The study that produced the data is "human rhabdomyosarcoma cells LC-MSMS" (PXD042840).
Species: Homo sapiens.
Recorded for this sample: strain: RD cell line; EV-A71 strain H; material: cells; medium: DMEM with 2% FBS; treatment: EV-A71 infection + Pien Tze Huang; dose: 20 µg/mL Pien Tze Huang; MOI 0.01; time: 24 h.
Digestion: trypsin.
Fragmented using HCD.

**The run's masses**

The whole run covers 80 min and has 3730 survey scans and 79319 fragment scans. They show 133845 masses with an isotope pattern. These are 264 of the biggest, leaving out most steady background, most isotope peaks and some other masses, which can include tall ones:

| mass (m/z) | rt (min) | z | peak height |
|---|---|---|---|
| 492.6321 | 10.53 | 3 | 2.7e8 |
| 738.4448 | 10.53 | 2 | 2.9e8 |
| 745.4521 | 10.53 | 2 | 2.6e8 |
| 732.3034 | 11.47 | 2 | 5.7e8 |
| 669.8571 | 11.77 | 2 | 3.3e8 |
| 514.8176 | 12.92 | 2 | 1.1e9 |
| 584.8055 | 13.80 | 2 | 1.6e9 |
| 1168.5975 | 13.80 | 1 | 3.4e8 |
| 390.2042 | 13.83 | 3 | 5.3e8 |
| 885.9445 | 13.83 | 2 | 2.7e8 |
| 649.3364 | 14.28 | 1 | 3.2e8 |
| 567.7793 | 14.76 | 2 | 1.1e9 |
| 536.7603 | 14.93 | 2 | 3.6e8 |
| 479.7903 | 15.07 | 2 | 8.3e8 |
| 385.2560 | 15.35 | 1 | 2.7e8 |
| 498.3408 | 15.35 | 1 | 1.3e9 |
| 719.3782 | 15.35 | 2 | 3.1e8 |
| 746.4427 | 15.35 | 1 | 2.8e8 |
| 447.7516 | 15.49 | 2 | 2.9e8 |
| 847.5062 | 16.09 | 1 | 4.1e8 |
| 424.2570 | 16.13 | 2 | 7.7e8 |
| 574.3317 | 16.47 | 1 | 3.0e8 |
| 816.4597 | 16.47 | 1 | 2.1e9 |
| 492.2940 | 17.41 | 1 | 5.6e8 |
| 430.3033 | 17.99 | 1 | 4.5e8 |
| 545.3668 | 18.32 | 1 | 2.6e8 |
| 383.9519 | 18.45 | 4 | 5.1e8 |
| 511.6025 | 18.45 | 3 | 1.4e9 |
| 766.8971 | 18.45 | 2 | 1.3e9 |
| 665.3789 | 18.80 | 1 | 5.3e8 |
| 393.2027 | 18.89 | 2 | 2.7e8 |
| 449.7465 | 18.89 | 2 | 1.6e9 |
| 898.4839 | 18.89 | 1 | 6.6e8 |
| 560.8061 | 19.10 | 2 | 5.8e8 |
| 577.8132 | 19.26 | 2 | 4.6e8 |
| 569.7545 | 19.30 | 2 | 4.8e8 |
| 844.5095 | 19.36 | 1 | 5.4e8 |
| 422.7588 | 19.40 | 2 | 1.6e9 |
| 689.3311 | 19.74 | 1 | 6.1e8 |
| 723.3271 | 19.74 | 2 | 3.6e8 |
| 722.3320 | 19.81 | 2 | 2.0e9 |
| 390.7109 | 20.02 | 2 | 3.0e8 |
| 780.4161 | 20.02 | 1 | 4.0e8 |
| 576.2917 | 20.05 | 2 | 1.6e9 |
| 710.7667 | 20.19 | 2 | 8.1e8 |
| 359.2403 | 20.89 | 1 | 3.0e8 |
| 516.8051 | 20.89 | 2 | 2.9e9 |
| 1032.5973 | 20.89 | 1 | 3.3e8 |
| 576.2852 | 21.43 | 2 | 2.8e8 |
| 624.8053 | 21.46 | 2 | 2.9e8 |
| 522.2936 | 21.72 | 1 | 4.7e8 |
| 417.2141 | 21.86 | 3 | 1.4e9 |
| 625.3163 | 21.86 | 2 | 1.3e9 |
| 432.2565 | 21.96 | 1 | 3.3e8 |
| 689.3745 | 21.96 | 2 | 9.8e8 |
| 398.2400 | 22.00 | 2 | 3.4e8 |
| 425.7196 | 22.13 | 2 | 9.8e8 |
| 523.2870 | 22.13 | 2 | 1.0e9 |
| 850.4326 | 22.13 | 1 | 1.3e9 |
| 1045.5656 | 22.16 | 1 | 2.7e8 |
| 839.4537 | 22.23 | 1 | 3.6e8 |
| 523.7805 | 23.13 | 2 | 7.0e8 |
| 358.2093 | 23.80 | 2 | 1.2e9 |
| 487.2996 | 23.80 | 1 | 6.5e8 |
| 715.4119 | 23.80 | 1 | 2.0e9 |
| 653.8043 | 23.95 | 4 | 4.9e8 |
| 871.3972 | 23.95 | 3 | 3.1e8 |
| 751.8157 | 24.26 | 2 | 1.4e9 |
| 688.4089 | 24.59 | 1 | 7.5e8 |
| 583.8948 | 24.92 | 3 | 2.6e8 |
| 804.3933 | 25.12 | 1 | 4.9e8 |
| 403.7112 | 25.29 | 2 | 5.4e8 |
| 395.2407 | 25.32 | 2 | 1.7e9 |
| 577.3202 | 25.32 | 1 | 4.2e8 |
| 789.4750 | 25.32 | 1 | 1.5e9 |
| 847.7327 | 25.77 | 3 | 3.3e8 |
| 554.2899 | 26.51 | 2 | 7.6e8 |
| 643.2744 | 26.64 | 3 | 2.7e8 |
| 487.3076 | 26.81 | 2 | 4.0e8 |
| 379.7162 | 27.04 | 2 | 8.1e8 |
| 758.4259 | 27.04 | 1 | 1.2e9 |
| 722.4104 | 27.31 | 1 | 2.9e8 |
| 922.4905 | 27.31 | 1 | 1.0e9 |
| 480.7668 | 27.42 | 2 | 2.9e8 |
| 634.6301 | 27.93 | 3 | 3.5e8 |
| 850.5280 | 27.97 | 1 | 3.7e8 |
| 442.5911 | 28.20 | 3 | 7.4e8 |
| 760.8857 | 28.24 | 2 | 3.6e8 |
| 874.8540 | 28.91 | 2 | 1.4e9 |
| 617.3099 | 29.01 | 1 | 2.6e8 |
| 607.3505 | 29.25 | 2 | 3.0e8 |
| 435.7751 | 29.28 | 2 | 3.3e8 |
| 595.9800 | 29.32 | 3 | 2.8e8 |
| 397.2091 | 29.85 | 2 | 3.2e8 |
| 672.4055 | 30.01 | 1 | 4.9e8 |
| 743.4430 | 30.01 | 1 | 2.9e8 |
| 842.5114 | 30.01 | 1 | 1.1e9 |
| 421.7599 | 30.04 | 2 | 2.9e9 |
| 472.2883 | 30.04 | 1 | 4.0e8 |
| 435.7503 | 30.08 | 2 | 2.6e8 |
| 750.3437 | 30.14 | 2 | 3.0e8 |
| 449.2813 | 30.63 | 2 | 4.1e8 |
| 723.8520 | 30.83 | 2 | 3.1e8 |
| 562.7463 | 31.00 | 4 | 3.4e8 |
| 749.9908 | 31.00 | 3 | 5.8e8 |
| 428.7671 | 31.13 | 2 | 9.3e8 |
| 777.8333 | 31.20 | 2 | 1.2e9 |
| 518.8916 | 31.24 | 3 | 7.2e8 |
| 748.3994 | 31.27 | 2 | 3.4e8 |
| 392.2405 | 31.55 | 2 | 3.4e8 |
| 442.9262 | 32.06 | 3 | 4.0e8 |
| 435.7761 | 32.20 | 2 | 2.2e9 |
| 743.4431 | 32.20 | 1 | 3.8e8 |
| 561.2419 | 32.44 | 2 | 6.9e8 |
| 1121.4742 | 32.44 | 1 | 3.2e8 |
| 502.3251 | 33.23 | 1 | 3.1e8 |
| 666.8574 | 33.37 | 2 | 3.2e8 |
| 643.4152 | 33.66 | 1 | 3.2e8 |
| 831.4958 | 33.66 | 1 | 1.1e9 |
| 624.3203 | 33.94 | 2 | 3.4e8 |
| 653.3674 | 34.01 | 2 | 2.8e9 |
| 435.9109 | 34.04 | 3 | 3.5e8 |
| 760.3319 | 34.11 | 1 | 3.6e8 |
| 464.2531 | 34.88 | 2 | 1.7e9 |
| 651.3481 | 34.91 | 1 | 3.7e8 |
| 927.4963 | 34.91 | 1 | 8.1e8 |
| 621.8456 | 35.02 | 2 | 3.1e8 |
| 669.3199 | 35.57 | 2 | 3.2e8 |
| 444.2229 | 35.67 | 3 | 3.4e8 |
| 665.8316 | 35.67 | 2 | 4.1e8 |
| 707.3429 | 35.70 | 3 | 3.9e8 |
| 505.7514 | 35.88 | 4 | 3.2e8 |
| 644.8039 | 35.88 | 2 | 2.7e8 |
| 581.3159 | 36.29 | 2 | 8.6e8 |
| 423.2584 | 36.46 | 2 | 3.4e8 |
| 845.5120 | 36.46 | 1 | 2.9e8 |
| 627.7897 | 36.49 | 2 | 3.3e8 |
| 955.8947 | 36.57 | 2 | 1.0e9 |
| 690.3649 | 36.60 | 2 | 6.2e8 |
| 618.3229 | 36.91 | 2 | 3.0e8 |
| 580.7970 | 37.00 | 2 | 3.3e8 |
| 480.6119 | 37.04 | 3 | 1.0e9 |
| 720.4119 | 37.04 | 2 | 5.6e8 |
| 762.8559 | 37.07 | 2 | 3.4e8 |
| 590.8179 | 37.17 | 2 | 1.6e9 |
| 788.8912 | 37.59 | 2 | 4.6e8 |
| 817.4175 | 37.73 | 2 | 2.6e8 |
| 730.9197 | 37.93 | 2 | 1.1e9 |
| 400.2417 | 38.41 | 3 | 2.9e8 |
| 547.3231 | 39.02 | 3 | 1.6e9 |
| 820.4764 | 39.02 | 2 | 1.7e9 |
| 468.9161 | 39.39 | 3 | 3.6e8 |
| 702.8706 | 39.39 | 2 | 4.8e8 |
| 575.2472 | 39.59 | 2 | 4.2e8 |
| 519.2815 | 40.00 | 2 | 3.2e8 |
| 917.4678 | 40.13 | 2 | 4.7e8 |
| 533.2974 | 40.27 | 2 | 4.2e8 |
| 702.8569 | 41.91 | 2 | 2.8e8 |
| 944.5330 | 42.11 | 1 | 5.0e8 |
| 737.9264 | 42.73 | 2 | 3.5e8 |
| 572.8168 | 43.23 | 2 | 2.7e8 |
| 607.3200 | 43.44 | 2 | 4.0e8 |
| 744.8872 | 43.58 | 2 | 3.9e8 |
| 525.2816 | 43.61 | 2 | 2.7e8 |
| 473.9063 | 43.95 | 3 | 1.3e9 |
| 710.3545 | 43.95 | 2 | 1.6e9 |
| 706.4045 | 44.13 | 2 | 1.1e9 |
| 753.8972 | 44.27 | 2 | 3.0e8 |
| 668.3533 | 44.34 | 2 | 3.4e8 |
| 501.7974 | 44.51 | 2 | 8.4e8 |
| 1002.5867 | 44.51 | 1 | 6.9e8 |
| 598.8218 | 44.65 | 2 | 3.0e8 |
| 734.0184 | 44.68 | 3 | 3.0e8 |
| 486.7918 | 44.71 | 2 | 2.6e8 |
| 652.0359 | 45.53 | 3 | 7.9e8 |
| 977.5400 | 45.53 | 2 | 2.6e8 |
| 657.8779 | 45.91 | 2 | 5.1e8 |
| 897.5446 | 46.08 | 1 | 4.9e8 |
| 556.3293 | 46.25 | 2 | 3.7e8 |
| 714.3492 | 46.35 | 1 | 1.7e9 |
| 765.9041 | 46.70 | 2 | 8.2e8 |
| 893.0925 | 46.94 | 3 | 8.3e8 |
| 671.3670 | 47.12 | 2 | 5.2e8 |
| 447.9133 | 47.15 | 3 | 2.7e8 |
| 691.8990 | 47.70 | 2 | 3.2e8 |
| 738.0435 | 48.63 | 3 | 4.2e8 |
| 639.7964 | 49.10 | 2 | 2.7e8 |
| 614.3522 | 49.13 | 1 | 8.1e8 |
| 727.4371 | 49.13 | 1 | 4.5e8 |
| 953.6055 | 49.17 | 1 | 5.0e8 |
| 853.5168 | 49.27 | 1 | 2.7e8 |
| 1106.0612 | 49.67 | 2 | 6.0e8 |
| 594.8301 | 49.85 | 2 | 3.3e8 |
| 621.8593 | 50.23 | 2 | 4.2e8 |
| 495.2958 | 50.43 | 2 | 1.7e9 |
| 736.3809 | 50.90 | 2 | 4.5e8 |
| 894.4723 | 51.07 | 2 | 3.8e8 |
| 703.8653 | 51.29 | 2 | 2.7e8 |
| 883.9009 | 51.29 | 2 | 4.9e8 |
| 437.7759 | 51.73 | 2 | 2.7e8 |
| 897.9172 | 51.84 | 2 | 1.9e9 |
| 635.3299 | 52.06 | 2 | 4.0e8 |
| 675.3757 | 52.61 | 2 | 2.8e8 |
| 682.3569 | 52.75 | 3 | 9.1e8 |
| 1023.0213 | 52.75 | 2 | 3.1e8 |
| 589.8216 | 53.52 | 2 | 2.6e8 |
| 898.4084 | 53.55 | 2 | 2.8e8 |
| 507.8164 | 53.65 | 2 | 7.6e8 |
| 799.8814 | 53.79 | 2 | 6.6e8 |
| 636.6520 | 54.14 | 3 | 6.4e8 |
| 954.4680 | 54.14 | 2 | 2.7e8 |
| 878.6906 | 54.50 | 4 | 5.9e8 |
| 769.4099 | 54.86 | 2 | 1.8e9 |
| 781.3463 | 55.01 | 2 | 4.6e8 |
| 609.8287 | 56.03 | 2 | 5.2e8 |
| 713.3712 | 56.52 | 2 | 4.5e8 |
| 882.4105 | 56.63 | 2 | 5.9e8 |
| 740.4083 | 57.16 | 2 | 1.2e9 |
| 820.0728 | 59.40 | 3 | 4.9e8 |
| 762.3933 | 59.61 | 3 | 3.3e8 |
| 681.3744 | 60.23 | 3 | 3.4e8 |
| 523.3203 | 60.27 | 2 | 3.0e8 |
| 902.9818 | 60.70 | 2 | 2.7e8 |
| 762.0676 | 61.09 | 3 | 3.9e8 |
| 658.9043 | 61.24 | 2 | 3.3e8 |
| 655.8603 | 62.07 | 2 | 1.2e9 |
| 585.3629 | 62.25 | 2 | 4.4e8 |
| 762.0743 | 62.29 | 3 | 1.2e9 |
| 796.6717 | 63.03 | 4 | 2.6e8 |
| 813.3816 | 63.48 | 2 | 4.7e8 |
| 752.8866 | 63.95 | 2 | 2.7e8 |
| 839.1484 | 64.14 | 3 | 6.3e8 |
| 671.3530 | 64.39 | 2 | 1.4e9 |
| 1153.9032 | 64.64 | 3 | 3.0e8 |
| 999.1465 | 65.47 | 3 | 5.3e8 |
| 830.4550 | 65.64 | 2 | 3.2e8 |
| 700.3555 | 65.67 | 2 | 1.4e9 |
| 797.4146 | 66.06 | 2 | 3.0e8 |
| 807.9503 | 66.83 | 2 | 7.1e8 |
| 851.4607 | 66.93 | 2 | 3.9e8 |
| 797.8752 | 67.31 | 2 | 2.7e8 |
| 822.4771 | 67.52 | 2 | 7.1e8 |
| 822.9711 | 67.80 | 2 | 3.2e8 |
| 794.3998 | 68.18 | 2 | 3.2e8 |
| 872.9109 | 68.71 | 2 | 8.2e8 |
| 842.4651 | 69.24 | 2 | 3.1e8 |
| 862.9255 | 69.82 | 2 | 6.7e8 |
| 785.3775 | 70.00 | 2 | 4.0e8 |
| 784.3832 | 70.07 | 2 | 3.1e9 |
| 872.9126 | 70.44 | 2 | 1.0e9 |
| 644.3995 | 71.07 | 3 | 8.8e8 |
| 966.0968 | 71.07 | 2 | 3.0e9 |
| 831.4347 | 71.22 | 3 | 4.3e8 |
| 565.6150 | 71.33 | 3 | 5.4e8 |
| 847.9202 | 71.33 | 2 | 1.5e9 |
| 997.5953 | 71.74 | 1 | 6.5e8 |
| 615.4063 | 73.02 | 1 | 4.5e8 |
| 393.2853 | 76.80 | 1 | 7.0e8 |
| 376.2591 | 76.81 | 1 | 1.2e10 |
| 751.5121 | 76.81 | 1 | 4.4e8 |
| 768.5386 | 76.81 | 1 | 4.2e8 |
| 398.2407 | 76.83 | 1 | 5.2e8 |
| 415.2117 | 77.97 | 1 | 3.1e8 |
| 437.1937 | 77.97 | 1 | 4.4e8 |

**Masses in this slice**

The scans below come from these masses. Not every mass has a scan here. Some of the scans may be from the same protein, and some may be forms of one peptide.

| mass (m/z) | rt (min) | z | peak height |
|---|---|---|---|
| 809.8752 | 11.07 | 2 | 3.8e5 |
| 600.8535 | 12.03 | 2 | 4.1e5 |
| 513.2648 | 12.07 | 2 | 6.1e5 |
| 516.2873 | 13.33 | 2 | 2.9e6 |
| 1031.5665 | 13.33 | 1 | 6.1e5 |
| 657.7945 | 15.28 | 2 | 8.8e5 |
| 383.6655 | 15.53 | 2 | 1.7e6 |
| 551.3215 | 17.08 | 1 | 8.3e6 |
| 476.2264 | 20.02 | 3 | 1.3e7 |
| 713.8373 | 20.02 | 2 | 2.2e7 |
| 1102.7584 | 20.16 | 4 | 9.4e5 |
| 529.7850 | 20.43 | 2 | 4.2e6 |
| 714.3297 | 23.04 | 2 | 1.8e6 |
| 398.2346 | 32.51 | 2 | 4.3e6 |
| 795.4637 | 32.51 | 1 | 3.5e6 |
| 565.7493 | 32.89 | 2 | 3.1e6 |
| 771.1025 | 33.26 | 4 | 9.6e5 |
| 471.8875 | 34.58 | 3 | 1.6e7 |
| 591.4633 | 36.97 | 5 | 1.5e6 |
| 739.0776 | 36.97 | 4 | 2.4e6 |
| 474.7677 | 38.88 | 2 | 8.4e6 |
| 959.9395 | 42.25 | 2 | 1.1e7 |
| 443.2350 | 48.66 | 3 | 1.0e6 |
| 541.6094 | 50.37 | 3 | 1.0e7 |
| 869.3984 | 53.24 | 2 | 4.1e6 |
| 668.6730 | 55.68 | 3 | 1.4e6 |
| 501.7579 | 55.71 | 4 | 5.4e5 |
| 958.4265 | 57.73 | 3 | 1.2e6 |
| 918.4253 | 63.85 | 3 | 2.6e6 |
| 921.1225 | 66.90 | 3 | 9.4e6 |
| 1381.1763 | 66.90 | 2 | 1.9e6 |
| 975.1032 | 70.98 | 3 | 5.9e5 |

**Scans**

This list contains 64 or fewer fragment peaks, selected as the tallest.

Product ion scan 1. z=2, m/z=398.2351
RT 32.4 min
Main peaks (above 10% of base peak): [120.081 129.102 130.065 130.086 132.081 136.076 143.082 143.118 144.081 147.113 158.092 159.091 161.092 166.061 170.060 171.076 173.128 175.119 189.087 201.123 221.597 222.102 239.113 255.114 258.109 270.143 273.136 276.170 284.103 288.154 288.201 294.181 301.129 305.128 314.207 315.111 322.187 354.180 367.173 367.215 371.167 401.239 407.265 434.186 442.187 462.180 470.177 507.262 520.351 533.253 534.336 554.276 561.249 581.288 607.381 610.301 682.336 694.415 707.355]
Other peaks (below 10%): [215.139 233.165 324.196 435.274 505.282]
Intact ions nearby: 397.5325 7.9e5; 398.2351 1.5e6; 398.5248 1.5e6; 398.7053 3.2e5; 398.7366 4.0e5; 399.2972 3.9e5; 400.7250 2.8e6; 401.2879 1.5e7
Candidate sequences: {"TSSIIFK": "confident, 99%"}
Source protein: Cation-independent mannose-6-phosphate receptor (IGF2R, P11717)
Matched peaks: 120.081: Imm-F, 129.102: y(1)-H2O, 130.086: y(1)-NH3, 147.113: y(1), 161.092: a(2), 171.076: b(2)-H2O, 189.087: b(2), 258.109: b(3)-H2O, 270.143: internal SSI-H2O, 276.170: y(2)-H2O, 288.154: internal SSI, 294.181: y(2), 314.207: internal SII, 401.239: internal SSII, 407.265: y(3), 520.351: y(4), 607.381: y(5), 694.415: y(6)

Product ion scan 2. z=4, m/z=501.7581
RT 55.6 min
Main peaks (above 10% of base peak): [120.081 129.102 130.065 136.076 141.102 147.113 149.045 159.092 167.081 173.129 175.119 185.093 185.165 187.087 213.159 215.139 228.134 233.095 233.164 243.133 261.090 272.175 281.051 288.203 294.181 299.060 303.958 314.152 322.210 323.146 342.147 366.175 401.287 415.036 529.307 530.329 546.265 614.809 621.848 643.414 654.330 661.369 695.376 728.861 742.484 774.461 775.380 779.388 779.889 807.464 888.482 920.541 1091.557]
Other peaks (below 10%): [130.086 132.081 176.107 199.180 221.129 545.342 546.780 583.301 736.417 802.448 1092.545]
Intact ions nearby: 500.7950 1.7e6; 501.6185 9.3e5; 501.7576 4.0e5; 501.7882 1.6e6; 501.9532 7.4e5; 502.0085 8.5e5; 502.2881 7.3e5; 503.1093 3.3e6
Candidate sequences: {"LWFTLDHPPKDWAYSK": "fairly confident, 90%"}
Source protein: NADH-cytochrome b5 reductase 1 (CYB5R1, Q9UHQ9)
Matched peaks: 120.081: Imm-F, 129.102: y(1)-H2O, 130.086: y(1)-NH3, 136.076: Imm-Y, 147.113: y(1), 159.092: Imm-W, 272.175: a(2), 614.809: y(10)²⁺, 654.330: y(5), 661.369: b(5), 728.861: y(12)²⁺, 779.388: y(13)²⁺, 779.889: y(13)²⁺ isotope, 1091.557: y(9)

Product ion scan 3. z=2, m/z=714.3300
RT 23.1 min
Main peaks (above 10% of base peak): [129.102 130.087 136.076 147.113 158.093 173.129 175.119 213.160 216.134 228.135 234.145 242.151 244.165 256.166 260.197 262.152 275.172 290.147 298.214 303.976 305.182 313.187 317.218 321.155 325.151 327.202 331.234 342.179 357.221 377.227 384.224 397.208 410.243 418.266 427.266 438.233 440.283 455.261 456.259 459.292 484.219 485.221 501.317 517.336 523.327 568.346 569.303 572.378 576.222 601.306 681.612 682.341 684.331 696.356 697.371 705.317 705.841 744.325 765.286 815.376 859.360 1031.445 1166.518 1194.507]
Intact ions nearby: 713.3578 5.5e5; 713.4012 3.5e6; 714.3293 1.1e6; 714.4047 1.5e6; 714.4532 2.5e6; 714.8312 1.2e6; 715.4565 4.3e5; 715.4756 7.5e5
Candidate sequences: {"SIRPDN[Deamidated]MSEYSK": "confident, 99%"}
Source protein: Histone deacetylase 2 (HDAC2, Q92769) (or a close relative)
Matched peaks: 129.102: y(1)-H2O, 130.087: y(1)-NH3, 136.076: Imm-Y, 147.113: y(1), 173.129: a(2), 216.134: y(2)-H2O, 234.145: y(2), 357.221: b(3), 397.208: y(3), 569.303: b(5), 684.331: b(6), 705.317: precursor-H2O²⁺, 744.325: y(6), 815.376: b(7), 1031.445: b(9), 1166.518: a(10), 1194.507: b(10)

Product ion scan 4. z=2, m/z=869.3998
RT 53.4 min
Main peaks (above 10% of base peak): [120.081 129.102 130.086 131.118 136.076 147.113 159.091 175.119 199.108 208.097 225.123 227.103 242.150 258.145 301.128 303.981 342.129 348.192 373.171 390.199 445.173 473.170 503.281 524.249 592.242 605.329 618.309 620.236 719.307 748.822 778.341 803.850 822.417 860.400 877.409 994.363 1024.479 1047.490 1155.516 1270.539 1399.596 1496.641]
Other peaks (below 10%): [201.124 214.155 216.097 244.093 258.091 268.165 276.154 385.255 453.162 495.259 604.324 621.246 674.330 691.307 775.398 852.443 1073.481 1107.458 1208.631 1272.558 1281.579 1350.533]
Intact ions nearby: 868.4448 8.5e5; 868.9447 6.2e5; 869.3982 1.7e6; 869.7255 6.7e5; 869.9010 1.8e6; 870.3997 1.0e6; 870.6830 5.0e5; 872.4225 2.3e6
Candidate sequences: {"IQPEDMFVC[Carbamidomethyl]DINEK": "confident, 99%"}
Source protein: Methylthioribulose-1-phosphate dehydratase (APIP, Q96GX9)
Matched peaks: 120.081: Imm-F, 129.102: y(1)-H2O, 130.086: y(1)-NH3, 147.113: y(1), 199.108: internal PE-CO, 214.155: a(2), 216.097: internal NE-CO, 225.123: b(2)-NH3, 227.103: internal PE, 242.150: b(2), 244.093: internal NE, 258.145: y(2)-H2O, 276.154: y(2), 342.129: internal PED, 373.171: y(3)-NH3, 390.199: y(3), 473.170: internal PEDM, 503.281: y(4), 618.309: y(5), 620.236: internal PEDMF, 719.307: internal PEDMFV, 748.822: y(12)²⁺, 778.341: y(6), 803.850: y(13)-H2O²⁺, 877.409: y(7), 1024.479: y(8), 1155.516: y(9), 1270.539: y(10), 1399.596: y(11), 1496.641: y(12)

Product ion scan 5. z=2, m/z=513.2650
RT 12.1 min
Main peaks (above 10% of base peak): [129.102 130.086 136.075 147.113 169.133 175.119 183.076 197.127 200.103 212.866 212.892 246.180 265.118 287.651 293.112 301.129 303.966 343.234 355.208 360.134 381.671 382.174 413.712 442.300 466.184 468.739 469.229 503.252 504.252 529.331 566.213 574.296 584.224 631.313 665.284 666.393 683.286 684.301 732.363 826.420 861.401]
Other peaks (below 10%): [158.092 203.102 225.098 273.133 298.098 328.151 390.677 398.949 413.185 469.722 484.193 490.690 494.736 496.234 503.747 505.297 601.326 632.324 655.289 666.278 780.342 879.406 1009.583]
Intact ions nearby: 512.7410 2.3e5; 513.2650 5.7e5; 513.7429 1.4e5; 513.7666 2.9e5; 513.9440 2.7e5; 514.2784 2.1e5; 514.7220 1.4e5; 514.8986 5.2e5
Candidate sequences: {"AQC[Carbamidomethyl]HSVPVK": "confident, 99%"}
Source protein: Tissue-type plasminogen activator (PLAT, P00750)
Matched peaks: 129.102: y(1)-H2O, 130.086: y(1)-NH3, 147.113: y(1), 169.133: internal VP-CO, 183.076: b(2)-NH3, 197.127: internal VP, 200.103: b(2), 225.098: internal HS, 246.180: y(2), 298.098: internal C[Carbamidomethyl]H, 343.234: y(3), 360.134: b(3), 381.671: b(7)-H2O²⁺, 390.677: b(7)²⁺, 413.712: y(7)²⁺, 442.300: y(4), 468.739: y(8)-H2O²⁺, 469.229: y(8)-NH3²⁺, 484.193: internal C[Carbamidomethyl]HSV, 504.252: precursor-H2O²⁺, 529.331: y(5), 566.213: b(5)-H2O, 584.224: b(5), 665.284: b(6)-H2O, 666.393: y(6), 683.286: b(6), 780.342: b(7), 826.420: y(7), 861.401: b(8)-H2O, 879.406: b(8)

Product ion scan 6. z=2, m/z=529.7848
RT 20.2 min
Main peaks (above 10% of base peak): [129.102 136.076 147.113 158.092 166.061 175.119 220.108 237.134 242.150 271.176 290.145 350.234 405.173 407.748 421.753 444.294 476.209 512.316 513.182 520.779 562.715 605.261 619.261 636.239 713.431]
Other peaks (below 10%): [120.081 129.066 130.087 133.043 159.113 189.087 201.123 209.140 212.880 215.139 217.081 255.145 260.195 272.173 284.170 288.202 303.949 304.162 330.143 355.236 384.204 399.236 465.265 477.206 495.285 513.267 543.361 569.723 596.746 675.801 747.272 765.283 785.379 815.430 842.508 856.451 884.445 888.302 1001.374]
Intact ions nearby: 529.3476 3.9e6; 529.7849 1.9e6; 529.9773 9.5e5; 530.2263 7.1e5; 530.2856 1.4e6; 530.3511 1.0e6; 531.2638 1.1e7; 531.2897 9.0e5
Candidate sequences: {"EDDRVGLVR": "confident, 99%"}
Source protein: Cation-independent mannose-6-phosphate receptor (IGF2R, P11717)
Matched peaks: 158.092: y(1)-NH3, 175.119: y(1), 217.081: a(2), 350.234: y(6)²⁺, 399.236: y(7)-NH3²⁺, 407.748: y(7)²⁺, 444.294: y(4), 465.265: y(8)²⁺, 520.779: precursor-H2O²⁺, 543.361: y(5), 785.379: b(7), 856.451: a(8), 884.445: b(8)

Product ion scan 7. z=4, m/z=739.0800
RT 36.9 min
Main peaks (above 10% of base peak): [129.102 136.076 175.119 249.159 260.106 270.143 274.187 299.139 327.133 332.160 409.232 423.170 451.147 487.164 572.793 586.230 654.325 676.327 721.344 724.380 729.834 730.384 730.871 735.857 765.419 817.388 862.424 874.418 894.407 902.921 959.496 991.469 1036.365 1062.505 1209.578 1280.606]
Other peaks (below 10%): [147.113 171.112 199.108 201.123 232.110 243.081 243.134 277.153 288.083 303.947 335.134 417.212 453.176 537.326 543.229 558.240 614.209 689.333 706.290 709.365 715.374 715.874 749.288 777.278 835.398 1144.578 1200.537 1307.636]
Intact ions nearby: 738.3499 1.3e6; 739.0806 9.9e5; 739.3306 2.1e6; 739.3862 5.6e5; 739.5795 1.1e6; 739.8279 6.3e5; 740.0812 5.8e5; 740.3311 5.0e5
Candidate sequences: {"VC[Carbamidomethyl]YYYDGDIGNYYYGQGHPMKPHR": "confident, 99%"}
Source protein: Histone deacetylase 2 (HDAC2, Q92769)
Matched peaks: 136.076: Imm-Y, 171.112: internal IG, 175.119: y(1), 232.110: a(2), 260.106: b(2), 288.083: internal DGD, 299.139: internal YY-CO, 327.133: internal YY, 335.134: internal GNY, 409.232: y(3), 423.170: b(3), 451.147: internal YDGD, 487.164: internal C[Carbamidomethyl]YY, 537.326: y(4), 558.240: a(4), 572.793: y(10)²⁺, 586.230: b(4), 654.325: y(11)²⁺, 735.857: y(12)²⁺, 765.419: y(6), 817.388: y(13)²⁺, 874.418: y(14)²⁺, 894.407: y(15)-NH3²⁺, 902.921: y(15)²⁺, 959.496: y(8), 1036.365: b(8), 1144.578: y(10), 1307.636: y(11)
Probably co-isolated: TPAFAESVTEGDVR, charge 2, m/z 739.86; its peaks: 199.108: b(2), 270.143: b(3), 274.187: y(2), 417.212: b(4), 676.327: y(6), 862.424: y(8), 991.469: y(9), 1062.505: y(10), 1209.578: y(11), 1280.606: y(12)

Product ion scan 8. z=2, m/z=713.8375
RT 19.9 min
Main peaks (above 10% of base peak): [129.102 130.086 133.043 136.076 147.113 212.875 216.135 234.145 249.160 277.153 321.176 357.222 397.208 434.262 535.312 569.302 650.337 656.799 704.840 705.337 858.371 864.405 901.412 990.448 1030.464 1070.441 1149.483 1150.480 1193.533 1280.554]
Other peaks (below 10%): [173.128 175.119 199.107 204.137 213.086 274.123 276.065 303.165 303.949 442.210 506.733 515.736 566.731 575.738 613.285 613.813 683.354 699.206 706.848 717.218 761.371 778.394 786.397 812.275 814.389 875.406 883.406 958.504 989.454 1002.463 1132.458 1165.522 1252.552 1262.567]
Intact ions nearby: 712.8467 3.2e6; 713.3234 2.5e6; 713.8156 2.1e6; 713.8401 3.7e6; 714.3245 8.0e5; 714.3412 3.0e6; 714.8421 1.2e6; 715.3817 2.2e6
Against scan 3, the neutral mass is about 0.99 Da lighter. The peaks in common include scan 3's b(3), b(5), y(1), y(2) and y(3). Moved by the same mass: that scan's b(6) to 683.354, b(7) to 814.389, b(9) to 1030.464, b(10) to 1193.533.
Candidate sequences: {"SIRPDNMSEYSK": "confident, 99%"}
Source protein: Histone deacetylase 2 (HDAC2, Q92769) (or a close relative)
Matched peaks: 129.102: y(1)-H2O, 130.086: y(1)-NH3, 136.076: Imm-Y, 147.113: y(1), 173.128: a(2), 213.086: internal PD, 216.135: y(2)-H2O, 234.145: y(2), 357.222: b(3), 397.208: y(3), 442.210: b(8)-H2O²⁺, 506.733: b(9)-H2O²⁺, 515.736: b(9)²⁺, 569.302: b(5), 613.285: y(5), 683.354: b(6), 704.840: precursor-H2O²⁺, 705.337: precursor-H2O²⁺ isotope, 786.397: a(7), 814.389: b(7), 858.371: y(7), 883.406: b(8)-H2O, 901.412: b(8), 1002.463: a(9), 1030.464: b(9), 1070.441: y(9), 1193.533: b(10), 1262.567: b(11)-H2O, 1280.554: b(11)

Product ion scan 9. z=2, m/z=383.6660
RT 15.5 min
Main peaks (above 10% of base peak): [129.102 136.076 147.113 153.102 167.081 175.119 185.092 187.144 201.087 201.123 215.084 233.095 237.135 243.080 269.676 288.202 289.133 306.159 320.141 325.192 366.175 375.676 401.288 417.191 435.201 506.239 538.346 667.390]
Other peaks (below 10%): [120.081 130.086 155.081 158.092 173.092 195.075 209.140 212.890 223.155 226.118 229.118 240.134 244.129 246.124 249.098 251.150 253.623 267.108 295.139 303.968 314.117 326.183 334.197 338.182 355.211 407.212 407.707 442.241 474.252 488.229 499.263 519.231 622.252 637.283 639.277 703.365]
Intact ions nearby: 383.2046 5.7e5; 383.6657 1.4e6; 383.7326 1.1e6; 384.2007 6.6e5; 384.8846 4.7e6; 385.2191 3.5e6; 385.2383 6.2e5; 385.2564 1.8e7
Candidate sequences: no peptide assigned

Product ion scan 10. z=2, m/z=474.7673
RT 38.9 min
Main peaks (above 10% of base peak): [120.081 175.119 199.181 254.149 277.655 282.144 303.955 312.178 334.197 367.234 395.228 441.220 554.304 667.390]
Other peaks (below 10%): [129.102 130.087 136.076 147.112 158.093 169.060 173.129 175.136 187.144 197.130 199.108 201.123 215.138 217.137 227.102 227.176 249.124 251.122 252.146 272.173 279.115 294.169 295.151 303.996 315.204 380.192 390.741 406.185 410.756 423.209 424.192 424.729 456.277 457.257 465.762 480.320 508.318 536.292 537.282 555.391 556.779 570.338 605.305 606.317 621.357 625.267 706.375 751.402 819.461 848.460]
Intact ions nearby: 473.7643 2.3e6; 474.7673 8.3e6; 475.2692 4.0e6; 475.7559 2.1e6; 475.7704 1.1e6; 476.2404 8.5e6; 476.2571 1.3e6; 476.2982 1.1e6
Candidate sequences: {"Q[Ammonia-loss]GILLEHR": "leaning, 75%"}
Source protein: Peroxiredoxin-like 2A (PRXL2A, Q9BRX8), if the peptide is right
Matched peaks: 158.093: y(1)-NH3, 169.060: b(2), 175.119: y(1), 199.181: internal IL-CO, 227.176: internal IL, 254.149: a(3), 277.655: y(4)²⁺, 282.144: b(3), 294.169: y(2)-H2O, 295.151: y(2)-NH3, 312.178: y(2), 334.197: y(5)²⁺, 367.234: a(4), 380.192: internal LEH, 390.741: y(6)²⁺, 395.228: b(4), 423.209: y(3)-H2O, 424.192: y(3)-NH3, 441.220: y(3), 465.762: precursor-H2O²⁺, 480.320: a(5), 508.318: b(5), 536.292: y(4)-H2O, 537.282: y(4)-NH3, 554.304: y(4), 667.390: y(5)

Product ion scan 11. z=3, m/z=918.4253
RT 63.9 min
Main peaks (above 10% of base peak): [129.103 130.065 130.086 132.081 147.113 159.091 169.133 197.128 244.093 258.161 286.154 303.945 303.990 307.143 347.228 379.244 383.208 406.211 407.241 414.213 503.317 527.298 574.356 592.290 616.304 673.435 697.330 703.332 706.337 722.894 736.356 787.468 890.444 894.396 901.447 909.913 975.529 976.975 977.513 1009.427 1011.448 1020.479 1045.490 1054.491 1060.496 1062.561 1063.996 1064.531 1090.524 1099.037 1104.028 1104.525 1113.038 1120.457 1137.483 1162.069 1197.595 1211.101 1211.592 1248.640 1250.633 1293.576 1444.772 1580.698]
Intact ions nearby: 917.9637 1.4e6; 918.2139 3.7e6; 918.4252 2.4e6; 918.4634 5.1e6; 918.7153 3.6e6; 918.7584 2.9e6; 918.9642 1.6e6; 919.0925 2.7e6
Candidate sequences: {"VWQIQSC[Carbamidomethyl]SALTGEGVQDGMNWVC[Carbamidomethyl]K": "confident, 99%"}
Source protein: ADP-ribosylation factor-like protein 3 (ARL3, P36405)
Matched peaks: 129.103: y(1)-H2O, 130.086: y(1)-NH3, 147.113: y(1), 159.091: Imm-W, 244.093: internal GEG, 258.161: a(2), 286.154: b(2), 307.143: y(2), 406.211: y(3), 414.213: b(3), 527.298: b(4), 592.290: y(4), 706.337: y(5), 894.396: y(7), 1009.427: y(8), 1060.496: b(9), 1120.457: y(9)-NH3, 1137.483: y(9), 1293.576: y(11), 1580.698: y(14)
Probably co-isolated: LGVHPLSC[Carbamidomethyl]HGWVLGEHGDSSVPVWSGMNVAGVSLK, charge 4, m/z 917.96; its peaks: 347.228: y(3), 407.241: b(4), 503.317: y(5), 574.356: y(6), 787.468: y(8), 975.529: y(10), 1062.561: y(11), 1248.640: y(12)

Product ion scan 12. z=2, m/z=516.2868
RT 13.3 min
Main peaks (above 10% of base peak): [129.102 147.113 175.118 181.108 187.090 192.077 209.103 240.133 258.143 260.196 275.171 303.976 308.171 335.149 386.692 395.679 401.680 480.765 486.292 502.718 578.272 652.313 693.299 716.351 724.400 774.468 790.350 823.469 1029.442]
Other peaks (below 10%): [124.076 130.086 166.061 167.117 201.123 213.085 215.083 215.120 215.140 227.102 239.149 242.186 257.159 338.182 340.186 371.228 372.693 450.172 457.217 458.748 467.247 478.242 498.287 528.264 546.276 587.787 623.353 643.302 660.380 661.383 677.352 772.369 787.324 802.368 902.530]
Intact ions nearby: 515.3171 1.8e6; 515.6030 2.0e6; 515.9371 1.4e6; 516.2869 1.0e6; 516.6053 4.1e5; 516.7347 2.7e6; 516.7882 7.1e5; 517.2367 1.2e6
Candidate sequences: {"AHVTHPELK": "confident, 99%"}
Source protein: Ribosome biogenesis protein NSA2 homolog (NSA2, O95478)
Matched peaks: 129.102: y(1)-H2O, 130.086: y(1)-NH3, 147.113: y(1), 181.108: a(2), 209.103: b(2), 242.186: y(2)-H2O, 260.196: y(2), 308.171: b(3), 338.182: internal HVT, 340.186: internal PEL, 371.228: y(3)-H2O, 386.692: b(7)²⁺, 480.765: y(8)²⁺, 486.292: y(4), 528.264: b(5)-H2O, 546.276: b(5), 623.353: y(5), 724.400: y(6), 772.369: b(7), 823.469: y(7)

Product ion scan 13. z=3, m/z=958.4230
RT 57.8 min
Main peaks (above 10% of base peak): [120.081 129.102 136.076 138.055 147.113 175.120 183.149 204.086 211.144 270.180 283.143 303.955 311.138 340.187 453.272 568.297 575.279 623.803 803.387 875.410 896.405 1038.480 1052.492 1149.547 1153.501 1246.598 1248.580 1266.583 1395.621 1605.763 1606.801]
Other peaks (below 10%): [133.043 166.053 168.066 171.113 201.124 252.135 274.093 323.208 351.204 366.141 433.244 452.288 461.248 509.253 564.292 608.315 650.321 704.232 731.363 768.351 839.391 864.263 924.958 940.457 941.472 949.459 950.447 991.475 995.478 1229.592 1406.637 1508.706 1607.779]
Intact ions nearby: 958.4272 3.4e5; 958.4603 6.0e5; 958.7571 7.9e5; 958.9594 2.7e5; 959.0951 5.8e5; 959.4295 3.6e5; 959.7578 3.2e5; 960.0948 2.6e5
Candidate sequences: {"GLVYMSIC[Carbamidomethyl]GENENC[Carbamidomethyl]PPGVGAC[Carbamidomethyl]FGQTR": "confident, 99%"}
Source protein: Cation-independent mannose-6-phosphate receptor (IGF2R, P11717)
Matched peaks: 120.081: Imm-F, 133.043: Imm-C(cam), 136.076: Imm-Y, 171.113: b(2), 175.120: y(1), 201.124: internal SI, 252.135: internal PPG, 270.180: b(3), 351.204: internal PPGV, 433.244: b(4), 461.248: y(4), 564.292: b(5), 575.279: y(11)²⁺, 608.315: y(5), 623.803: y(12)²⁺, 768.351: y(6), 839.391: y(7), 896.405: y(8), 995.478: y(9), 1052.492: y(10), 1149.547: y(11), 1229.592: y(12)-NH3, 1246.598: y(12), 1406.637: y(13)
Probably co-isolated: FYPLEIDYGQDEEAVK, charge 2, m/z 958.46; its peaks: 147.113: y(1), 311.138: b(2), 650.321: b(5), 875.410: y(8), 1038.480: y(9), 1153.501: y(10), 1266.583: y(11), 1395.621: y(12), 1508.706: y(13), 1605.763: y(14)

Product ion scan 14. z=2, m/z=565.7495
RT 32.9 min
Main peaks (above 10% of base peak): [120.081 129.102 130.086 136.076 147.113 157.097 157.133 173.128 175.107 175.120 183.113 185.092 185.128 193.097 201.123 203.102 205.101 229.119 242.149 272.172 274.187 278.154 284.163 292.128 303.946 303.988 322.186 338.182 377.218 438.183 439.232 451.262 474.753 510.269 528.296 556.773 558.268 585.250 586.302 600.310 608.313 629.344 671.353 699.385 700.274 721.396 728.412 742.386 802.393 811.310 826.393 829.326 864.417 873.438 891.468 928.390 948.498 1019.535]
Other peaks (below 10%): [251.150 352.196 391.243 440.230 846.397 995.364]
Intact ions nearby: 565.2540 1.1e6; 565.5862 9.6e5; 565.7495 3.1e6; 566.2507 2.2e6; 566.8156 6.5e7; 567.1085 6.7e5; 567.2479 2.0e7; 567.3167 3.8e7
Candidate sequences: {"TTVEDFC[Carbamidomethyl]MK": "confident, 99%"}
Source protein: Developmentally-regulated GTP-binding protein 1 (DRG1, Q9Y295)
Matched peaks: 120.081: Imm-F, 129.102: y(1)-H2O, 130.086: y(1)-NH3, 147.113: y(1), 175.107: a(2), 185.092: b(2)-H2O, 203.102: b(2), 278.154: y(2), 284.163: b(3)-H2O, 438.183: y(3), 585.250: y(4), 700.274: y(5), 811.310: y(6)-H2O, 829.326: y(6), 928.390: y(7)

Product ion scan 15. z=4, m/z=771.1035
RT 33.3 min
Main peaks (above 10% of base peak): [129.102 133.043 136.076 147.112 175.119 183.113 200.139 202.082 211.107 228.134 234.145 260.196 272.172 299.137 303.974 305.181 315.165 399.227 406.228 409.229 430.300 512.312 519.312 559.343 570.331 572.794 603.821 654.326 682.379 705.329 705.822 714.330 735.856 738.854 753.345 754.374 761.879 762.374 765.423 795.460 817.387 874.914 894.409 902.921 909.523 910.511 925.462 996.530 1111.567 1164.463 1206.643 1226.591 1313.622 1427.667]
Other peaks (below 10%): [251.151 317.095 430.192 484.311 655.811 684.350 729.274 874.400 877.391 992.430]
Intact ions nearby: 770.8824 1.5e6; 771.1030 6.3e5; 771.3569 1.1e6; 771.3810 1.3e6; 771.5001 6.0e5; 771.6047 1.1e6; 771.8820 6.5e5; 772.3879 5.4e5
Relative to scan 7, the neutral mass is about 128.09 Da heavier. Recurring here: scan 7's y(3), y(6), y(10)²⁺, y(11)²⁺, y(12)²⁺, y(13)²⁺, y(14)²⁺ and y(15)²⁺. Moved by the same mass: that scan's b(4) to 714.330 (b(5) here), b(8) to 1164.463 (b(9) here).
Candidate sequences: {"KVC[Carbamidomethyl]YYYDGDIGNYYYGQGHPMKPHR": "confident, 99%"}
Source protein: Histone deacetylase 2 (HDAC2, Q92769)
Matched peaks: 133.043: Imm-C(cam), 136.076: Imm-Y, 175.119: y(1), 409.229: y(3), 430.192: b(6)-H2O²⁺, 572.794: y(10)²⁺, 654.326: y(11)²⁺, 714.330: b(5), 735.856: y(12)²⁺, 765.423: y(6), 817.387: y(13)²⁺, 874.400: y(14)²⁺, 877.391: b(6), 894.409: y(15)-NH3²⁺, 902.921: y(15)²⁺, 992.430: b(7), 1164.463: b(9)
Probably co-isolated: INSDDSNLYLTASK, charge 2, m/z 770.88; its peaks: 147.112: y(1), 228.134: b(2), 234.145: y(2), 305.181: y(3), 315.165: b(3), 406.228: y(4), 519.312: y(5), 682.379: y(6), 795.460: y(7), 996.530: y(9), 1111.567: y(10), 1226.591: y(11), 1313.622: y(12), 1427.667: y(13)

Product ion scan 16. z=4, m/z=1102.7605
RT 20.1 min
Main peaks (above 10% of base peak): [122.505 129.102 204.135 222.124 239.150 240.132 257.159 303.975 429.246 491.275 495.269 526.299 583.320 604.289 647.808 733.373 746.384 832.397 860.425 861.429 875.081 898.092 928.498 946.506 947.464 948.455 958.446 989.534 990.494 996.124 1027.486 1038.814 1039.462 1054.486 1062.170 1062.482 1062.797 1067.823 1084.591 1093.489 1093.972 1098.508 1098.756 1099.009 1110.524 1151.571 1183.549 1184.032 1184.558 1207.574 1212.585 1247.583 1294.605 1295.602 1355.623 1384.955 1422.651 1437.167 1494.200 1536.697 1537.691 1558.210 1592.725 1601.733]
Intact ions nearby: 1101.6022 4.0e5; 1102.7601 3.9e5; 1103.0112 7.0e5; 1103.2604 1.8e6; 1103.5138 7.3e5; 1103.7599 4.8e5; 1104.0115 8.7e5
Candidate sequences: {"KQPHGGQQKPSYGSGYQSHQGQQQSYNQSPYSNYGPPQGK": "confident, 99%"}
Source protein: Interleukin enhancer-binding factor 3 (ILF3, Q12906)
Matched peaks: 129.102: y(1)-H2O, 204.135: y(2), 239.150: b(2)-H2O, 240.132: b(2)-NH3, 257.159: b(2), 429.246: y(4), 491.275: b(4), 495.269: b(9)²⁺, 526.299: y(5), 583.320: y(6), 604.289: y(11)²⁺, 647.808: y(12)²⁺, 733.373: b(7), 746.384: y(7), 860.425: y(8), 861.429: b(8), 947.464: y(9), 958.446: b(18)²⁺, 989.534: b(9), 996.124: b(27)³⁺, 1038.814: b(28)³⁺, 1067.823: b(29)³⁺, 1093.489: y(10)-NH3, 1098.508: precursor-NH3⁴⁺, 1098.756: precursor-NH3⁴⁺ isotope, 1099.009: precursor-NH3⁴⁺ 2nd isotope, 1110.524: y(10), 1183.549: b(22)²⁺, 1207.574: y(11), 1247.583: b(23)²⁺, 1294.605: y(12), 1295.602: y(12) isotope, 1422.651: y(13), 1536.697: y(14), 1537.691: y(14) isotope, 1592.725: b(29)-NH3²⁺

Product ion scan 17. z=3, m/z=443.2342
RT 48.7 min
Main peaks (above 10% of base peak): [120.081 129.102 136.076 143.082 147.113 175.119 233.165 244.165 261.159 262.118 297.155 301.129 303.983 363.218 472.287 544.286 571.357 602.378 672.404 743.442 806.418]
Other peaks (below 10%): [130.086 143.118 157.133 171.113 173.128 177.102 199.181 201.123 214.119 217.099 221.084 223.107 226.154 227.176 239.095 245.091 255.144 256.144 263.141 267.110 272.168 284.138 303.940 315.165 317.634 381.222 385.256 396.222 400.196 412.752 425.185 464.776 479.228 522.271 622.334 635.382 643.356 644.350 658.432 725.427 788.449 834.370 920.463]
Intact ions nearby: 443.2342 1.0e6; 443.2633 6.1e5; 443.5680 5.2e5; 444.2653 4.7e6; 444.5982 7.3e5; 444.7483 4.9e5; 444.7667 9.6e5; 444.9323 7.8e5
Candidate sequences: {"FIFNYVYHPK": "confident, 99%"}
Source protein: Polycomb protein SUZ12 (SUZ12, Q15022)
Matched peaks: 120.081: Imm-F, 129.102: y(1)-H2O, 130.086: y(1)-NH3, 136.076: Imm-Y, 147.113: y(1), 226.154: y(2)-H2O, 233.165: a(2), 244.165: y(2), 261.159: b(2), 381.222: y(3), 400.196: internal VYH, 522.271: b(4), 544.286: y(4), 643.356: y(5), 806.418: y(6), 920.463: y(7)

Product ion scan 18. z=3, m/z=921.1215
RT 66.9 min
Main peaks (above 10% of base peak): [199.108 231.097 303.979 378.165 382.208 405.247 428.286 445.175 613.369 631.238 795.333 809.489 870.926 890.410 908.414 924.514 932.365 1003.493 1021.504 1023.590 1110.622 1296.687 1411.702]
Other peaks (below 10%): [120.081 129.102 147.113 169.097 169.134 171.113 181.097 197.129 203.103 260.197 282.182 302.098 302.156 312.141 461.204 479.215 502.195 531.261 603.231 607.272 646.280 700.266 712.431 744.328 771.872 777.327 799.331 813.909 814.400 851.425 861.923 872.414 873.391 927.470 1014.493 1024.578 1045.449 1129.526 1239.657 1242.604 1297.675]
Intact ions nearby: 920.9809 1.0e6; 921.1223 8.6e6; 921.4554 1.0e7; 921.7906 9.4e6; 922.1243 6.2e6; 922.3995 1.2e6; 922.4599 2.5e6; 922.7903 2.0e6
Candidate sequences: {"TEFTQGMILPTMN[Deamidated]GESVDPVGQPALK": "fairly confident, 95%"}
Source protein: Activator of 90 kDa heat shock protein ATPase homolog 1 (AHSA1, O95433)
Matched peaks: 120.081: Imm-F, 129.102: y(1)-H2O, 147.113: y(1), 169.097: internal PA, 169.134: internal PV-CO, 171.113: internal PT-CO, 181.097: internal PT-H2O, 197.129: internal PV, 199.108: internal PT, 203.103: a(2), 231.097: b(2), 260.197: y(2), 282.182: internal PAL, 302.098: internal N[Deamidated]GE, 302.156: internal GMI, 378.165: b(3), 382.208: internal PVGQ, 405.247: y(8)²⁺, 428.286: y(4), 445.175: internal PTMN[Deamidated], 461.204: b(4)-H2O, 479.215: b(4), 502.195: internal PTMN[Deamidated]G, 607.272: b(5), 613.369: y(6), 631.238: internal PTMN[Deamidated]GE, 646.280: b(6)-H2O, 712.431: y(7), 771.872: y(15)²⁺, 777.327: b(7)-H2O, 795.333: b(7), 809.489: y(8), 861.923: y(17)-H2O²⁺, 870.926: y(17)²⁺, 890.410: b(8)-H2O, 908.414: b(8), 924.514: y(9), 927.470: y(18)²⁺, 1003.493: b(9)-H2O, 1021.504: b(9), 1023.590: y(10), 1110.622: y(11), 1239.657: y(12), 1296.687: y(13), 1411.702: y(14)

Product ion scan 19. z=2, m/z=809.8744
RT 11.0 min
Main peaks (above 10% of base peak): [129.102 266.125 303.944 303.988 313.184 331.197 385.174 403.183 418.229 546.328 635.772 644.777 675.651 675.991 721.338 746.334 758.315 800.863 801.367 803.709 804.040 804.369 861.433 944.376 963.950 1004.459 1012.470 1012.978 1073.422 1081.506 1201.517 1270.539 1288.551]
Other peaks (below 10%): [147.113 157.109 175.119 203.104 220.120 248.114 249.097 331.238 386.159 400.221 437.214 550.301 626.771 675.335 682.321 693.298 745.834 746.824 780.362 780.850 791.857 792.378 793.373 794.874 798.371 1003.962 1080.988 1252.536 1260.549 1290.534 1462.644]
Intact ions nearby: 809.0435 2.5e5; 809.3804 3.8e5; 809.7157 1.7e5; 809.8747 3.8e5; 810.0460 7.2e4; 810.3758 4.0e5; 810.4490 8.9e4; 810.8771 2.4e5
Candidate sequences: {"RPMEEDGEEKSPSK": "confident, 99%"}
Source protein: Interleukin enhancer-binding factor 3 (ILF3, Q12906)
Matched peaks: 129.102: y(1)-H2O, 147.113: y(1), 313.184: y(3)-H2O, 331.197: y(3), 400.221: y(4)-H2O, 418.229: y(4), 546.328: y(5), 635.772: b(11)-H2O²⁺, 644.777: b(11)²⁺, 693.298: b(12)²⁺, 758.315: b(6), 800.863: precursor-H2O²⁺, 801.367: precursor-NH3²⁺, 861.433: y(8), 944.376: b(8), 1073.422: b(9), 1201.517: b(10), 1260.549: a(11), 1270.539: b(11)-H2O, 1288.551: b(11), 1462.644: y(13)

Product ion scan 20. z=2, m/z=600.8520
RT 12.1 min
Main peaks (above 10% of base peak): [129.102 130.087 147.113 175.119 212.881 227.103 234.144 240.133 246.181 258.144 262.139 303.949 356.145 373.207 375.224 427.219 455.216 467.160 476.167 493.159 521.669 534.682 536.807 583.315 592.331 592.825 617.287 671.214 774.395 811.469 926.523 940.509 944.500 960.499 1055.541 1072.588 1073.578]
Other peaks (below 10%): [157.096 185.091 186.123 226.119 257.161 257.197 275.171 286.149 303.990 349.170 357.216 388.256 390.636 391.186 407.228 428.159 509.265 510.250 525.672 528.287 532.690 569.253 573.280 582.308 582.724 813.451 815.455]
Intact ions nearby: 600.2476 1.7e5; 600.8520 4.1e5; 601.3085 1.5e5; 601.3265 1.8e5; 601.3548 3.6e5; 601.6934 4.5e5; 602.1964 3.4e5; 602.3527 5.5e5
Candidate sequences: {"KKEAEQVLQK": "confident, 99%"}
Source protein: Non-structural maintenance of chromosomes element 1 homolog (NSMCE1, Q8WV22)
Matched peaks: 129.102: y(1)-H2O, 130.087: y(1)-NH3, 147.113: y(1), 257.161: y(2)-H2O, 257.197: b(2), 258.144: y(2)-NH3, 275.171: y(2), 388.256: y(3), 407.228: b(7)²⁺, 528.287: y(9)-NH3²⁺, 536.807: y(9)²⁺, 592.331: precursor-NH3²⁺, 813.451: b(7), 815.455: y(7), 926.523: b(8), 944.500: y(8), 1072.588: y(9)

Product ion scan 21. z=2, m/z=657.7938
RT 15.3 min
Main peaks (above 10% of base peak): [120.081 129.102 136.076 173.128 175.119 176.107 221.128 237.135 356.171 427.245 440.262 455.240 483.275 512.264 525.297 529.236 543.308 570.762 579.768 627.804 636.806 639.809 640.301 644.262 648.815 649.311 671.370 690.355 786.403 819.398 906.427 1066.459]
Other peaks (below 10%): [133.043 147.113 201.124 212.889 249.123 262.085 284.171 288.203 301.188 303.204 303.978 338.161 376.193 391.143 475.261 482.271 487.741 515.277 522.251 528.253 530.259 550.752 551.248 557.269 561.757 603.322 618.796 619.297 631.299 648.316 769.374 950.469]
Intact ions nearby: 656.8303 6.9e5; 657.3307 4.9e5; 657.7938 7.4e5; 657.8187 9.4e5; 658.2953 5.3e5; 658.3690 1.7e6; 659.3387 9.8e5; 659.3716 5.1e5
Candidate sequences: {"FTC[Carbamidomethyl]SESQVNSR": "confident, 99%"}
Source protein: Cation-independent mannose-6-phosphate receptor (IGF2R, P11717)
Matched peaks: 120.081: Imm-F, 133.043: Imm-C(cam), 175.119: y(1), 221.128: a(2), 249.123: b(2), 376.193: y(3), 391.143: b(3)-H2O, 475.261: y(4), 603.322: y(5), 690.355: y(6), 819.398: y(7), 906.427: y(8), 1066.459: y(9)

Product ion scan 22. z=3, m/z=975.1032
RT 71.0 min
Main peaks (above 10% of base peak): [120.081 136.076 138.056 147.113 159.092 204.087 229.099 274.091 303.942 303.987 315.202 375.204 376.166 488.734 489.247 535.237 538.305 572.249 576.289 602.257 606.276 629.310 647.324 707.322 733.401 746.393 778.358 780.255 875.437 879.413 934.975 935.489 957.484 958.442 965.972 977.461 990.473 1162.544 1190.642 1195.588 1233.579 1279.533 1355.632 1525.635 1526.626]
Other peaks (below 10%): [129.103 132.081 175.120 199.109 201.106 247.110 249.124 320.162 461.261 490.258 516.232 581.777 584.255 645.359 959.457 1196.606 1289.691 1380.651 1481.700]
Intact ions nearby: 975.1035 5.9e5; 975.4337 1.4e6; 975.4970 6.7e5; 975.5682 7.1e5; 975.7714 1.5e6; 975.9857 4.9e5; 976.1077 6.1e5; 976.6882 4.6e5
Candidate sequences: {"PMFISAVEDC[Carbamidomethyl]EYTFAWPTATAC[Carbamidomethyl]PMK": "confident, 99%"}
Source protein: Cation-independent mannose-6-phosphate receptor (IGF2R, P11717)
Matched peaks: 120.081: Imm-F, 129.103: y(1)-H2O, 136.076: Imm-Y, 147.113: y(1), 159.092: Imm-W, 199.109: internal PT, 201.106: a(2), 229.099: b(2), 249.124: internal TF, 320.162: internal TFA, 375.204: y(3), 376.166: b(3), 461.261: a(4), 488.734: y(9)²⁺, 489.247: b(4), 535.237: y(4), 576.289: b(5), 581.777: y(10)²⁺, 606.276: y(5), 629.310: b(6)-H2O, 647.324: b(6), 707.322: y(6), 746.393: b(7), 778.358: y(7), 875.437: b(8), 879.413: y(8), 958.442: y(9)-H2O, 990.473: b(9), 1162.544: y(10), 1233.579: y(11), 1279.533: b(11), 1380.651: y(12), 1481.700: y(13), 1525.635: b(13)-H2O, 1526.626: b(13)-H2O isotope

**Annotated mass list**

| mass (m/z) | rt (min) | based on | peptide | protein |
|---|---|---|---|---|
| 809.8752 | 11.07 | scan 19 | RPMEEDGEEKSPSK | ILF3 |
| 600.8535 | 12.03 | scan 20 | KKEAEQVLQK | NSMCE1 |
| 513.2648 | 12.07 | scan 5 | AQC[Carbamidomethyl]HSVPVK | PLAT |
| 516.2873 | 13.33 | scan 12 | AHVTHPELK | NSA2 |
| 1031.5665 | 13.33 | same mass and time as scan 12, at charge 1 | AHVTHPELK | NSA2 |
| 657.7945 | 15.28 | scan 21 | FTC[Carbamidomethyl]SESQVNSR | IGF2R |
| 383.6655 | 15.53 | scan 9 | not assigned | - |
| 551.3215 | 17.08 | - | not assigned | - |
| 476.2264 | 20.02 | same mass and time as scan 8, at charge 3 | SIRPDNMSEYSK | HDAC2 (or a close relative) |
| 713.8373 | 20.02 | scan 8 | SIRPDNMSEYSK | HDAC2 (or a close relative) |
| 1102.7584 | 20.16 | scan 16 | KQPHGGQQKPSYGSGYQSHQGQQQSYNQSPYSNYGPPQGK | ILF3 |
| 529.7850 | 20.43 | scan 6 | EDDRVGLVR | IGF2R |
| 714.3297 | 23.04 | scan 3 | SIRPDN[Deamidated]MSEYSK | HDAC2 (or a close relative) |
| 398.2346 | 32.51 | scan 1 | TSSIIFK | IGF2R |
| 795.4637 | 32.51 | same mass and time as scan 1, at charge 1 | TSSIIFK | IGF2R |
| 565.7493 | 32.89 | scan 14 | TTVEDFC[Carbamidomethyl]MK | DRG1 |
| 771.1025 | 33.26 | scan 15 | KVC[Carbamidomethyl]YYYDGDIGNYYYGQGHPMKPHR | HDAC2 |
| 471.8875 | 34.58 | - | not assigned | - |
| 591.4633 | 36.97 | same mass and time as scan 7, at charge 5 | VC[Carbamidomethyl]YYYDGDIGNYYYGQGHPMKPHR | HDAC2 |
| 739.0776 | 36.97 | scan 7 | VC[Carbamidomethyl]YYYDGDIGNYYYGQGHPMKPHR | HDAC2 |
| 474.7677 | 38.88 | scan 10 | Q[Ammonia-loss]GILLEHR (uncertain) | PRXL2A, if the peptide is right |
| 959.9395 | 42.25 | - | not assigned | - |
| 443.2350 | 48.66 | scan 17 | FIFNYVYHPK | SUZ12 |
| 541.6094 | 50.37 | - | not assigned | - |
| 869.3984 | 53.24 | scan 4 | IQPEDMFVC[Carbamidomethyl]DINEK | APIP |
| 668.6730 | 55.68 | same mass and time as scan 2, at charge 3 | LWFTLDHPPKDWAYSK | CYB5R1 |
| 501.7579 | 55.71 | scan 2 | LWFTLDHPPKDWAYSK | CYB5R1 |
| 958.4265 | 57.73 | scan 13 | GLVYMSIC[Carbamidomethyl]GENENC[Carbamidomethyl]PPGVGAC[Carbamidomethyl]FGQTR | IGF2R |
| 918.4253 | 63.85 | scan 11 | VWQIQSC[Carbamidomethyl]SALTGEGVQDGMNWVC[Carbamidomethyl]K | ARL3 |
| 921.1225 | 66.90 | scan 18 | TEFTQGMILPTMN[Deamidated]GESVDPVGQPALK | AHSA1 |
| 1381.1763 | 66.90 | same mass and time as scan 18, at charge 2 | TEFTQGMILPTMN[Deamidated]GESVDPVGQPALK | AHSA1 |
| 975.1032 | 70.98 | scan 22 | PMFISAVEDC[Carbamidomethyl]EYTFAWPTATAC[Carbamidomethyl]PMK | IGF2R |

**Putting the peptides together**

- Scans 1, 6, 13, 21 and 22: 5 peptides of Cation-independent mannose-6-phosphate receptor (IGF2R, P11717). These scans cover residues 1474-1509, 1546-1571, 1950-1956 and 2447-2455 of its 2491 residues.
- Scans 3, 7, 8 and 15: 3 peptides of Histone deacetylase 2 (HDAC2, Q92769). These scans cover residues 11-35 and 79-90 of its 488 residues. 1 of the peptides could also come from a close relative.
- Scans 16 and 19: 2 peptides of Interleukin enhancer-binding factor 3 (ILF3, Q12906). These scans cover residues 372-385 and 734-773 of its 894 residues.